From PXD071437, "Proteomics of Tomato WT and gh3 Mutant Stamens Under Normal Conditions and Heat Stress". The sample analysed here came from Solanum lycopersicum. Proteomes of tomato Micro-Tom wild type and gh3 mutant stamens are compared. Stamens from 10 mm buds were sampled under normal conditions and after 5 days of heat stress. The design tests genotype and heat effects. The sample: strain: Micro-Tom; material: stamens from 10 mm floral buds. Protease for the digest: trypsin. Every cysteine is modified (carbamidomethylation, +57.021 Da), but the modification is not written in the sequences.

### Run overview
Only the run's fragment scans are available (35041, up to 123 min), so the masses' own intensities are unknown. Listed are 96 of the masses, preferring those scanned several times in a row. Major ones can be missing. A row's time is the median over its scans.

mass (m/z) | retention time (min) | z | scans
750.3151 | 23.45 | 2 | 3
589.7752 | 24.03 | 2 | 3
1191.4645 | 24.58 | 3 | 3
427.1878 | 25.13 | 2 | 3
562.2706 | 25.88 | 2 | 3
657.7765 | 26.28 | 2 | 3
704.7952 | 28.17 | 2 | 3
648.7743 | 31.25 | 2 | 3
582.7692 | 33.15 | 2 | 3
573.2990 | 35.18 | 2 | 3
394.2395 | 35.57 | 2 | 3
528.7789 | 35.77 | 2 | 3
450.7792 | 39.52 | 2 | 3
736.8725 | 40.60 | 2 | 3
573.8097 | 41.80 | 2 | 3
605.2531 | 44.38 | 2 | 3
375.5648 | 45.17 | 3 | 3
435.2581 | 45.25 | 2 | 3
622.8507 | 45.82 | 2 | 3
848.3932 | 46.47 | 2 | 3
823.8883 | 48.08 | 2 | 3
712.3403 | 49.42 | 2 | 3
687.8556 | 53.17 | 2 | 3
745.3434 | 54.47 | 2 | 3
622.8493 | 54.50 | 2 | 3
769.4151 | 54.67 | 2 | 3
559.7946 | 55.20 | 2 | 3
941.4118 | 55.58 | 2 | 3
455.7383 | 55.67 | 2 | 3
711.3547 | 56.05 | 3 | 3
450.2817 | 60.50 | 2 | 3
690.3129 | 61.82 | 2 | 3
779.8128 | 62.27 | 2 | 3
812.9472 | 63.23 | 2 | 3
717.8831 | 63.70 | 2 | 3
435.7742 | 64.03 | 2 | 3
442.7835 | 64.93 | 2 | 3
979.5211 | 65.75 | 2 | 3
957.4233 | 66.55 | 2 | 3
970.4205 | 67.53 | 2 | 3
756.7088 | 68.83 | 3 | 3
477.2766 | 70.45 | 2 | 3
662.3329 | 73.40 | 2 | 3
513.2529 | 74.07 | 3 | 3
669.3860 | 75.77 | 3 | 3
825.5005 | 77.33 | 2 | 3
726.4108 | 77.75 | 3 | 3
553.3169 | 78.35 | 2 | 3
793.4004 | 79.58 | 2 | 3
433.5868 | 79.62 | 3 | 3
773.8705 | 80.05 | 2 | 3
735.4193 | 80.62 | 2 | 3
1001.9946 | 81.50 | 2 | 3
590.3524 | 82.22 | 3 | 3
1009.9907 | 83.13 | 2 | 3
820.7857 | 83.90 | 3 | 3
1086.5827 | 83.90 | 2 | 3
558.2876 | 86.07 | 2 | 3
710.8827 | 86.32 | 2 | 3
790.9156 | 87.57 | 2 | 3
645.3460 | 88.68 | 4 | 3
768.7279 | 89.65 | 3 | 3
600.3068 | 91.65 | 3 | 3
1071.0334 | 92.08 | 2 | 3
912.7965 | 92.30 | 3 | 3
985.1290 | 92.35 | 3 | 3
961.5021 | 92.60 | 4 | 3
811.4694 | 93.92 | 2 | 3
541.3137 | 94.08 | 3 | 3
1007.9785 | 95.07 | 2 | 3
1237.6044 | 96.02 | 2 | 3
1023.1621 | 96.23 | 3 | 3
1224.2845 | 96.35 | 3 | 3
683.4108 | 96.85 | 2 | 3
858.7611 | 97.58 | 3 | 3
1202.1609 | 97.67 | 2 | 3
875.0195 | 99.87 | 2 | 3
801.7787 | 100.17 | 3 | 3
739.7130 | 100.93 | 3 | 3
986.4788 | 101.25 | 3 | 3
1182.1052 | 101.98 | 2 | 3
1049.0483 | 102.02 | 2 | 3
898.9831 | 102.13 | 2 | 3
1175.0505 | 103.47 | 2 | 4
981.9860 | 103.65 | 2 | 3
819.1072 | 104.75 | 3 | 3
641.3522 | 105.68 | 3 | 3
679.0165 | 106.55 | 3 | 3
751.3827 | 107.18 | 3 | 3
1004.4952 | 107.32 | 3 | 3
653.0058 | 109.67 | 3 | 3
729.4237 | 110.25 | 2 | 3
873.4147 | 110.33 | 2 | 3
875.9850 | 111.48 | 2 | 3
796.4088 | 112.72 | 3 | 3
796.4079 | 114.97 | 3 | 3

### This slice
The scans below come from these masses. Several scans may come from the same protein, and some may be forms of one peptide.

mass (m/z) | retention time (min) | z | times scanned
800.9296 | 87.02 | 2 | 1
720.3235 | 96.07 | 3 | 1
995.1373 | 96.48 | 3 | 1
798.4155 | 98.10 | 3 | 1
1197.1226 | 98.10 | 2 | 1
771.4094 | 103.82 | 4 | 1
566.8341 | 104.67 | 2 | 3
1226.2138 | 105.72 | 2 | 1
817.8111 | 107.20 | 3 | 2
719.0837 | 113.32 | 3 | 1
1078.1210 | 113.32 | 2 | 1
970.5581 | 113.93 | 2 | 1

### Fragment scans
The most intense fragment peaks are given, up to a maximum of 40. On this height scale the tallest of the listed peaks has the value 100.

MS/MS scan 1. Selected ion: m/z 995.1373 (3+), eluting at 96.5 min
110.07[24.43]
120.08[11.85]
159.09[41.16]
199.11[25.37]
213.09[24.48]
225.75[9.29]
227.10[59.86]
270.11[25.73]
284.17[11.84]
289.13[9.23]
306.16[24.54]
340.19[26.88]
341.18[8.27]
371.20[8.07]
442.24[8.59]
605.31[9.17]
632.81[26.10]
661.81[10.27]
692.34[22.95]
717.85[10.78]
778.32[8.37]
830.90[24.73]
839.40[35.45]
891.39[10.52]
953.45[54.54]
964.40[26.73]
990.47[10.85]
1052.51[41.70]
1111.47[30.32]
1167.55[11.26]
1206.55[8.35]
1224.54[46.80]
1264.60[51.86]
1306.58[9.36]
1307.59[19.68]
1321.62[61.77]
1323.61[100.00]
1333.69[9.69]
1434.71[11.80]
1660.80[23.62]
Ion assignments:
- 1323.61: b(10)
- 1321.62: y(12)
- 227.10: internal-PE
- 953.45: y(8)
- 1264.60: y(11)
- 1224.54: b(9)
- 1052.51: y(9)
- 159.09: imm W
- 839.40: y(7)
- 1111.47: b(8)
- 340.19: internal-PEL
- 964.40: b(7)
- 632.81: y(11)²⁺
- 270.11: internal-GPD
- 199.11: internal-PE-CO
- 830.90: y(15)²⁺
- 306.16: a(2)
- 213.09: internal-PD
- 110.07: imm H
- 1660.80: y(15)
- 692.34: y(6)
- 120.08: imm F
- 284.17: y(2)
- 1434.71: y(13)
- 1167.55: y(10)
- 717.85: y(13)²⁺
- 1306.58: b(10)-NH3
- 605.31: y(5)
- 442.24: y(4)
- 1206.55: b(9)-H2O
- 371.20: y(3)
First choice: WFDTNYHFIVPELGPDVNFSYASHK
Estimated confidence: 0.99
Close rivals: none

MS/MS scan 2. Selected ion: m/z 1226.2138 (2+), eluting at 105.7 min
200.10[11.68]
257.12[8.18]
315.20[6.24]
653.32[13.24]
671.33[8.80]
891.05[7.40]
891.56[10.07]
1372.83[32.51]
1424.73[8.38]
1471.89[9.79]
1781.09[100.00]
Ion assignments:
- 1781.09: y(17)
- 1372.83: y(13)
- 653.32: b(7)-H2O
- 200.10: b(2)
- 891.56: y(17)²⁺ M+1
- 1471.89: y(14)
- 671.33: b(7)
- 257.12: b(3)
- 891.05: y(17)²⁺
- 315.20: y(3)
First choice: AQGVDTVPVLVGPVSYLLLSKPAK
Estimated confidence: 0.90
Close rivals: none

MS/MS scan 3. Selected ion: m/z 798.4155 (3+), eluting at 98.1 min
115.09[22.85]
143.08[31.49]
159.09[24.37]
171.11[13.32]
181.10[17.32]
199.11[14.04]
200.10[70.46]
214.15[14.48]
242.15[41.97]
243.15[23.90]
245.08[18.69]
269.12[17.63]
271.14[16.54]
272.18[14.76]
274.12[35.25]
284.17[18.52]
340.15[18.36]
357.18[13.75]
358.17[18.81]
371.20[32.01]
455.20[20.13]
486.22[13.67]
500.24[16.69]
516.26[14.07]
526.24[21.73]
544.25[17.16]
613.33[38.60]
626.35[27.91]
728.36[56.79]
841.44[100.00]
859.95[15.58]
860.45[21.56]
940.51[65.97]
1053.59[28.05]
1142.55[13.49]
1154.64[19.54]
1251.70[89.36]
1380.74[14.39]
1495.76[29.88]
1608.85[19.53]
Ion assignments:
- 841.44: y(7)
- 1251.70: y(11)
- 200.10: b(3)
- 940.51: y(8)
- 728.36: y(6)
- 242.15: internal-IQ
- 613.33: y(5)
- 274.12: internal-SW
- 371.20: y(3)
- 143.08: b(2)
- 1495.76: y(13)
- 1053.59: y(9)
- 626.35: y(11)²⁺
- 159.09: imm W
- 243.15: a(4)
- 115.09: a(2)
- 526.24: b(6)-H2O
- 860.45: y(15)-NH3²⁺
- 1154.64: y(10)
- 1608.85: y(14)
- 245.08: internal-DE
- 284.17: y(2)
- 181.10: internal-PT-H2O
- 544.25: b(6)
- 500.24: y(4)
- 271.14: b(4)
- 859.95: y(15)-H2O²⁺
- 214.15: internal-IQ-CO
- 1380.74: y(12)
- 516.26: a(6)
- 199.11: internal-PT
- 357.18: internal-QLD
- 486.22: internal-QLDE
- 1142.55: b(11)
- 171.11: internal-PT-CO
First choice: AAGASWIQLDEPTLVLDLESHK
Estimated confidence: 0.99
Close rivals: none

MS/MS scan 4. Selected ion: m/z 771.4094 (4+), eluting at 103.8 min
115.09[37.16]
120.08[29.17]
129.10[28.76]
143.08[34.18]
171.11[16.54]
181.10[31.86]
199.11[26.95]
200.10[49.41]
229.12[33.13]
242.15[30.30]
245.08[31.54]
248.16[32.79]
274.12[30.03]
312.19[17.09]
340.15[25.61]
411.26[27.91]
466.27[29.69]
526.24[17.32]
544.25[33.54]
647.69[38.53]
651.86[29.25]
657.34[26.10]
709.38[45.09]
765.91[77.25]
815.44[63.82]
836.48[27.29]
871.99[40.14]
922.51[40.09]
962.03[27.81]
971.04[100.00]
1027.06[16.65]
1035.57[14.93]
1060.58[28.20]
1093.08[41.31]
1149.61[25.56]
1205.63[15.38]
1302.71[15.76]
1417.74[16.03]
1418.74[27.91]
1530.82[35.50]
Against scan 3, this peptide measures about 689.38 Da heavier. Shared peaks include scan 3's b(2), b(3) and b(6). Shifted by that mass, divided by the ion's charge: scan 3's y(3) to 1060.58 (y(9) here), y(5) to 1302.71 (y(11) here), y(6) to 1417.74 (y(12) here), y(7) to 1530.82 (y(13) here), y(11)²⁺ to 971.04 (y(17)²⁺ here).
Ion assignments:
- 971.04: y(17)²⁺
- 765.91: y(13)²⁺
- 815.44: y(14)²⁺
- 200.10: b(3)
- 709.38: y(12)²⁺
- 1093.08: y(19)²⁺
- 871.99: y(15)²⁺
- 922.51: y(16)²⁺
- 647.69: y(17)³⁺
- 115.09: a(2)
- 1530.82: y(13)
- 143.08: b(2)
- 544.25: b(6)
- 229.12: internal-LD
- 248.16: y(2)
- 181.10: internal-PT-H2O
- 245.08: internal-DE
- 242.15: internal-IQ
- 274.12: internal-SW
- 466.27: y(4)
- 651.86: y(11)²⁺
- 120.08: imm F
- 129.10: y(1)-H2O
- 1060.58: y(9)
- 411.26: internal-PTLV
- 962.03: y(17)-H2O²⁺
- 836.48: y(7)
- 199.11: internal-PT
- 657.34: b(7)
- 1149.61: y(20)²⁺
- 526.24: b(6)-H2O
- 312.19: internal-PTL
- 1027.06: y(18)-NH3²⁺
- 171.11: internal-PT-CO
- 1417.74: y(12)
- 1302.71: y(11)
- 1035.57: y(18)²⁺
First choice: AAGASWIQLDEPTLVLDLESHKLEAFTK
Estimated confidence: 0.99
Close rivals: none

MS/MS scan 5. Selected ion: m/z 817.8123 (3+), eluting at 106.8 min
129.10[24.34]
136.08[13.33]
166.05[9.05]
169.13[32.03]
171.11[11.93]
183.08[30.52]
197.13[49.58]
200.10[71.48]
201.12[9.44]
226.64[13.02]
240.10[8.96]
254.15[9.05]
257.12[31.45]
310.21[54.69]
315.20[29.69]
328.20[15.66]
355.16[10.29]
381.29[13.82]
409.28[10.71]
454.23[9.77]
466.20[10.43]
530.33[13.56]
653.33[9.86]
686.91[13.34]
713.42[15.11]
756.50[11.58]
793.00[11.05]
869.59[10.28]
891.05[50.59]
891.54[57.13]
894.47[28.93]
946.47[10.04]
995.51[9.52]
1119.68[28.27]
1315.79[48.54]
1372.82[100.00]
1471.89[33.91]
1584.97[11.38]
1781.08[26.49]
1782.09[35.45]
The same neutral mass as scan 2, in a different charge state. Recurring here: that scan's b(2), b(3), y(3), y(13), y(14), y(17) and y(17)²⁺.
Ion assignments:
- 1372.82: y(13)
- 200.10: b(2)
- 310.21: internal-PVL
- 891.05: y(17)²⁺
- 197.13: internal-VP
- 1315.79: y(12)
- 1782.09: y(17) M+1
- 1471.89: y(14)
- 169.13: internal-VP-CO
- 257.12: b(3)
- 183.08: b(2)-NH3
- 315.20: y(3)
- 1119.68: y(10)
- 1781.08: y(17)
- 129.10: y(1)-H2O
- 530.33: y(5)
- 686.91: y(13)²⁺
- 136.08: imm Y
- 756.50: y(7)
- 1584.97: y(15)
- 793.00: y(15)²⁺
- 409.28: internal-VPVL
- 869.59: y(8)
- 653.33: b(7)-H2O
- 201.12: y(2)-NH3
- 254.15: internal-VGP
- 240.10: b(3)-NH3
First choice: AQGVDTVPVLVGPVSYLLLSKPAK
Estimated confidence: 0.99
Close rivals: none

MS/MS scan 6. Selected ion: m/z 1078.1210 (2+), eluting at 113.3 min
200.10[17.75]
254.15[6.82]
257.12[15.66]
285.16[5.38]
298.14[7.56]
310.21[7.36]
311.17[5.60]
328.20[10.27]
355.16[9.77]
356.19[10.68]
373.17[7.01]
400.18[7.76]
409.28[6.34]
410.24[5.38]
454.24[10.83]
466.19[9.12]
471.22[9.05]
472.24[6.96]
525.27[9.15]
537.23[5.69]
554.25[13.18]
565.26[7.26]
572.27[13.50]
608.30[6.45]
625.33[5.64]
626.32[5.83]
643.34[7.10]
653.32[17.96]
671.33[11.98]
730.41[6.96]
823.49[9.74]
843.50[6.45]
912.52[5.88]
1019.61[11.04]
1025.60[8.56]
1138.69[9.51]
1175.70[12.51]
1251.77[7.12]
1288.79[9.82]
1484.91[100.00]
Relative to scan 2, the neutral mass is about 296.19 Da lighter. Recurring here: that scan's b(2), b(3) and b(7). Moved by the same mass: scan 2's y(14) to 1175.70 (y(11) here), y(17) to 1484.91 (y(14) here).
Ion assignments:
- 1484.91: y(14)
- 653.32: b(7)-H2O
- 200.10: b(2)
- 257.12: b(3)
- 572.27: b(6)
- 554.25: b(6)-H2O
- 1175.70: y(11)
- 671.33: b(7)
- 1019.61: y(9)
- 356.19: b(4)
- 328.20: a(4)
- 1288.79: y(12)
- 823.49: y(7)
- 471.22: b(5)
- 400.18: internal-QGVD
- 310.21: internal-PVL
- 643.34: a(7)
- 373.17: internal-GVDT
- 254.15: internal-VGP
- 409.28: internal-VPVL
- 285.16: internal-QGV
First choice: AQGVDTVPVLVGPVSYLLLSK
Estimated confidence: 0.99
Close rivals: none

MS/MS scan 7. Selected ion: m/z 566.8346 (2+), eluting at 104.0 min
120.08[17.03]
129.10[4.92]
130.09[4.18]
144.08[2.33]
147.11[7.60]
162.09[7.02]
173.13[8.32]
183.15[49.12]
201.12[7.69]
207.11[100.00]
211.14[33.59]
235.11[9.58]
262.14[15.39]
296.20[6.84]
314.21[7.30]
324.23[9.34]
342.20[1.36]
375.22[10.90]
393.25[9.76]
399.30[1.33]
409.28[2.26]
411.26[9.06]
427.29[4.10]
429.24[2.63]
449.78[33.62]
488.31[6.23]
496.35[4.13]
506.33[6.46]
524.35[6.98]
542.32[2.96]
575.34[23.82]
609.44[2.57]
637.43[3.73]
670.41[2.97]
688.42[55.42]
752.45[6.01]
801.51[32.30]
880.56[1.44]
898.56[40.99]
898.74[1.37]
Ion assignments:
- 207.11: a(2)
- 688.42: y(6)
- 183.15: internal-PL-CO
- 898.56: y(8)
- 449.78: y(8)²⁺
- 211.14: internal-PL
- 801.51: y(7)
- 575.34: y(5)
- 120.08: imm F
- 262.14: y(2)
- 375.22: y(3)
- 235.11: b(2)
- 324.23: internal-PLL
- 411.26: internal-PLLS
- 173.13: internal-LS-CO
- 201.12: internal-LS
- 147.11: y(1)
- 314.21: internal-LLS
- 524.35: internal-PLLSL
- 296.20: internal-LLS-H2O
- 488.31: y(4)
- 129.10: y(1)-H2O
- 130.09: y(1)-NH3
- 427.29: internal-LLSL
- 637.43: internal-PLLSLL
- 670.41: y(6)-H2O
- 429.24: internal-SLLD
- 342.20: internal-LLD
First choice: SFPLLSLLDK
Estimated confidence: 0.99
Close rivals: none

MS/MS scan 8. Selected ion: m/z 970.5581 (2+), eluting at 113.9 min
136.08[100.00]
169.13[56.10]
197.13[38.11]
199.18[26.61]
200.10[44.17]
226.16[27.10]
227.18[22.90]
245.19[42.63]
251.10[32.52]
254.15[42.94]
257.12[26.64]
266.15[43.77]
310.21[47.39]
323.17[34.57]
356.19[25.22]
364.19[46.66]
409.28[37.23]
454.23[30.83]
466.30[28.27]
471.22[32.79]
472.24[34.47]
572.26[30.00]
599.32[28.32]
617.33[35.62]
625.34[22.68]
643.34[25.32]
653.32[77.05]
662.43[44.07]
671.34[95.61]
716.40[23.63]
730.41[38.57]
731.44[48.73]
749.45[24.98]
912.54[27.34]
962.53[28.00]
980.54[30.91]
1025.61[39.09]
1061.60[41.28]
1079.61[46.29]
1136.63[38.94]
Relative to scan 6, the neutral mass is about 215.13 Da lighter. The peaks in common include scan 6's b(2), b(3), b(4), b(5), b(6) and b(7).
Ion assignments:
- 136.08: imm Y
- 671.34: b(7)
- 653.32: b(7)-H2O
- 169.13: internal-VP-CO
- 310.21: internal-PVL
- 364.19: internal-SYL
- 1079.61: b(11)
- 200.10: b(2)
- 254.15: internal-VGP
- 245.19: y(2)
- 1061.60: b(11)-H2O
- 1136.63: b(12)
- 197.13: internal-VP
- 409.28: internal-VPVL
- 471.22: b(5)
- 251.10: internal-SY
- 980.54: b(10)
- 572.26: b(6)
- 466.30: internal-PVLVG
- 962.53: b(10)-H2O
- 257.12: b(3)
- 643.34: a(7)
- 356.19: b(4)
- 227.18: y(2)-H2O
First choice: AQGVDTVPVLVGPVSYLLL
Estimated confidence: 0.99
Close rivals: none

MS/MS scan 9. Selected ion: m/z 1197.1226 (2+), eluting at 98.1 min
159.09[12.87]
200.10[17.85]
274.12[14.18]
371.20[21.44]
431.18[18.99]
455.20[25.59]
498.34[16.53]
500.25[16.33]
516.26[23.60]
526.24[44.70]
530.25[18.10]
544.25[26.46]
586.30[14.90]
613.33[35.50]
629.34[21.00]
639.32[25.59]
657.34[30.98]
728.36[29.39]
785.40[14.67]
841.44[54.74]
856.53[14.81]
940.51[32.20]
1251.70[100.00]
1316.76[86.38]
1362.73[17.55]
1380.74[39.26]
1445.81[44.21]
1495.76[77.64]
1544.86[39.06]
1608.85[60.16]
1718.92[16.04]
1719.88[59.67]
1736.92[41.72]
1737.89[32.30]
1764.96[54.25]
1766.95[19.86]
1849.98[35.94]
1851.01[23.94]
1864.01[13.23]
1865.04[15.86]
The same neutral mass as scan 3, at another charge and at about the same time. Recurring here: that scan's y(5), y(6), y(7), y(8), y(11), y(12), y(13) and y(14).
Ion assignments:
- 1251.70: y(11)
- 1495.76: y(13)
- 1608.85: y(14)
- 1719.88: y(15)-NH3
- 841.44: y(7)
- 526.24: b(6)-H2O
- 1736.92: y(15)
- 1380.74: y(12)
- 1849.98: y(16)
- 613.33: y(5)
- 940.51: y(8)
- 657.34: b(7)
- 728.36: y(6)
- 544.25: b(6)
- 639.32: b(7)-H2O
- 516.26: a(6)
- 371.20: y(3)
- 200.10: b(3)
- 1362.73: y(12)-H2O
- 500.25: y(4)
- 1718.92: y(15)-H2O
- 785.40: b(8)
- 274.12: internal-SW
- 159.09: imm W
First choice: AAGASWIQLDEPTLVLDLESHK
Estimated confidence: 0.99
Close rivals: none

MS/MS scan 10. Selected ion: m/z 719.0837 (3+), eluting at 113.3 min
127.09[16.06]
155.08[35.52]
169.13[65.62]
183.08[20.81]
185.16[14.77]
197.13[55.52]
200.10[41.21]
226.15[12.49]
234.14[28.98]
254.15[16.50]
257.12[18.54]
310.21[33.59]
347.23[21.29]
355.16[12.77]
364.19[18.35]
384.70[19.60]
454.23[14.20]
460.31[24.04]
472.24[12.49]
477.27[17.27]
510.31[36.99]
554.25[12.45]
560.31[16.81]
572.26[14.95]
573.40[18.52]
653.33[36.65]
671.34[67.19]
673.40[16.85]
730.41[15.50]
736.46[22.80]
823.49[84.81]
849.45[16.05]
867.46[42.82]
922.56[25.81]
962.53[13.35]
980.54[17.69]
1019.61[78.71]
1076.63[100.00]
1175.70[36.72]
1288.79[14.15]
Same neutral mass as scan 6, at another charge and at about the same time. Recurring here: that scan's b(2), b(3), b(6), b(7), y(7), y(9), y(11) and y(12).
Ion assignments:
- 1076.63: y(10)
- 823.49: y(7)
- 1019.61: y(9)
- 671.34: b(7)
- 169.13: internal-VP-CO
- 197.13: internal-VP
- 867.46: b(9)
- 200.10: b(2)
- 510.31: y(9)²⁺
- 1175.70: y(11)
- 653.33: b(7)-H2O
- 155.08: internal-GP
- 310.21: internal-PVL
- 234.14: y(2)
- 922.56: y(8)
- 460.31: y(4)
- 736.46: y(6)
- 347.23: y(3)
- 183.08: b(2)-NH3
- 257.12: b(3)
- 573.40: y(5)
- 364.19: internal-SYL
- 980.54: b(10)
- 477.27: internal-SYLL
- 560.31: internal-PVSYL
- 254.15: internal-VGP
- 127.09: internal-GP-CO
- 849.45: b(9)-H2O
- 572.26: b(6)
- 1288.79: y(12)
- 962.53: b(10)-H2O
- 554.25: b(6)-H2O
First choice: AQGVDTVPVLVGPVSYLLLSK
Estimated confidence: 0.99
Close rivals: none

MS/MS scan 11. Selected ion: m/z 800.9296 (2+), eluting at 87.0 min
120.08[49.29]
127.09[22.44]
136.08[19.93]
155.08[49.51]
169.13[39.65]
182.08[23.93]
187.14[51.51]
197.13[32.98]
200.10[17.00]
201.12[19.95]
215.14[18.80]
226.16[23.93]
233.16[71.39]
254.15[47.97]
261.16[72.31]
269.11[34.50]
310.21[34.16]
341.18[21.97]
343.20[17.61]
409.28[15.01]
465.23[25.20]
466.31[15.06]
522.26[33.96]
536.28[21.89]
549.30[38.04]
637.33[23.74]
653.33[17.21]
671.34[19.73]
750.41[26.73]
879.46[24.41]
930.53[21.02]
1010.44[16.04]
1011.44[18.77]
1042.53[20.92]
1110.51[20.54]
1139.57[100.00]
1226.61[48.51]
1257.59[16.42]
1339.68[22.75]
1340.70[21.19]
Ion assignments:
- 1139.57: y(9)
- 261.16: b(2)
- 233.16: a(2)
- 187.14: internal-LT-CO
- 120.08: imm F
- 1226.61: y(10)
- 197.13: internal-LT-H2O
- 750.41: y(6)
- 879.46: y(7)
- 637.33: y(5)
- 536.28: y(4)
- 1042.53: y(8)
- 201.12: internal-LS
- 136.08: imm Y
- 215.14: internal-LT
First choice: LFLSPYELTPTYR with an M+1 precursor
Estimated confidence: 0.90
Close rivals: none

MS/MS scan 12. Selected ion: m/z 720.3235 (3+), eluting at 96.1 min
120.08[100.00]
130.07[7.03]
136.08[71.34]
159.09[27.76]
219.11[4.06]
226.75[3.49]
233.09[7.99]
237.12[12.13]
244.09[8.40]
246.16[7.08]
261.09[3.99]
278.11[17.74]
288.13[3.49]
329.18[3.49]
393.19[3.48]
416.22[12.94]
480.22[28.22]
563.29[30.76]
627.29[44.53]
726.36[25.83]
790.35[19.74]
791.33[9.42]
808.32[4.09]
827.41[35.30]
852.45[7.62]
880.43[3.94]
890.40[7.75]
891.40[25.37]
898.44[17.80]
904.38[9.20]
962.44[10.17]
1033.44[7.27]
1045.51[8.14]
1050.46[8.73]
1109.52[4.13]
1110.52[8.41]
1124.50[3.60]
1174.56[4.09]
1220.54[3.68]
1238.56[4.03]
Ion assignments:
- 120.08: imm F
- 136.08: imm Y
- 627.29: y(5)
- 827.41: y(7)-CH4SO
- 563.29: y(5)-CH4SO
- 480.22: y(4)
- 159.09: imm W
- 726.36: y(6)-CH4SO
- 891.40: y(7)
- 790.35: y(6)
- 898.44: y(8)-CH4SO
- 278.11: b(2)
- 416.22: y(4)-CH4SO
- 962.44: y(8)
- 904.38: b(8)-NH3
- 1050.46: b(9)
- 244.09: internal-GGE
- 1045.51: y(9)-CH4SO
- 1033.44: b(9)-NH3
- 246.16: y(2)
- 1109.52: y(9)
- 1174.56: y(10)-CH4SO
- 808.32: b(7)
- 219.11: internal-FA
- 1238.56: y(10)
- 261.09: b(2)-NH3
- 1220.54: y(10)-H2O
- 288.13: internal-WT
- 393.19: y(3)
First choice: YNWTGGEIEFATYFSM[Oxidation]AR
Estimated confidence: 0.99
Close rivals: none

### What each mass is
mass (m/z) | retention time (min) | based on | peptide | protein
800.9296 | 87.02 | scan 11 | LFLSPYELTPTYR with an M+1 precursor | -
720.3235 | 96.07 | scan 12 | YNWTGGEIEFATYFSM[Oxidation]AR | ER69
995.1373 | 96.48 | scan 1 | WFDTNYHFIVPELGPDVNFSYASHK | ER69
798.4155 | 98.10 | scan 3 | AAGASWIQLDEPTLVLDLESHK | ER69
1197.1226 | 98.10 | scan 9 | AAGASWIQLDEPTLVLDLESHK | ER69
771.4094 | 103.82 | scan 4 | AAGASWIQLDEPTLVLDLESHKLEAFTK | ER69
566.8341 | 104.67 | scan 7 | SFPLLSLLDK | ER69
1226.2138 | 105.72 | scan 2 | AQGVDTVPVLVGPVSYLLLSKPAK | ER69
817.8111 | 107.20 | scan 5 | AQGVDTVPVLVGPVSYLLLSKPAK | ER69
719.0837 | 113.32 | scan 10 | AQGVDTVPVLVGPVSYLLLSK | ER69
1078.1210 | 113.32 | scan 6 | AQGVDTVPVLVGPVSYLLLSK | ER69
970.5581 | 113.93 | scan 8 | AQGVDTVPVLVGPVSYLLL | ER69

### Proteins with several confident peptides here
- Scans 1, 2, 3, 4, 5, 6, 7, 8, 9, 10 and 12: 8 peptides of 5-methyltetrahydropteroyltriglutamate--homocysteine S-methyltransferase (ER69, A0A3Q7ILD3). These scans cover residues 82-99, 112-136, 146-169, 174-183 and 197-224 of its 765 residues.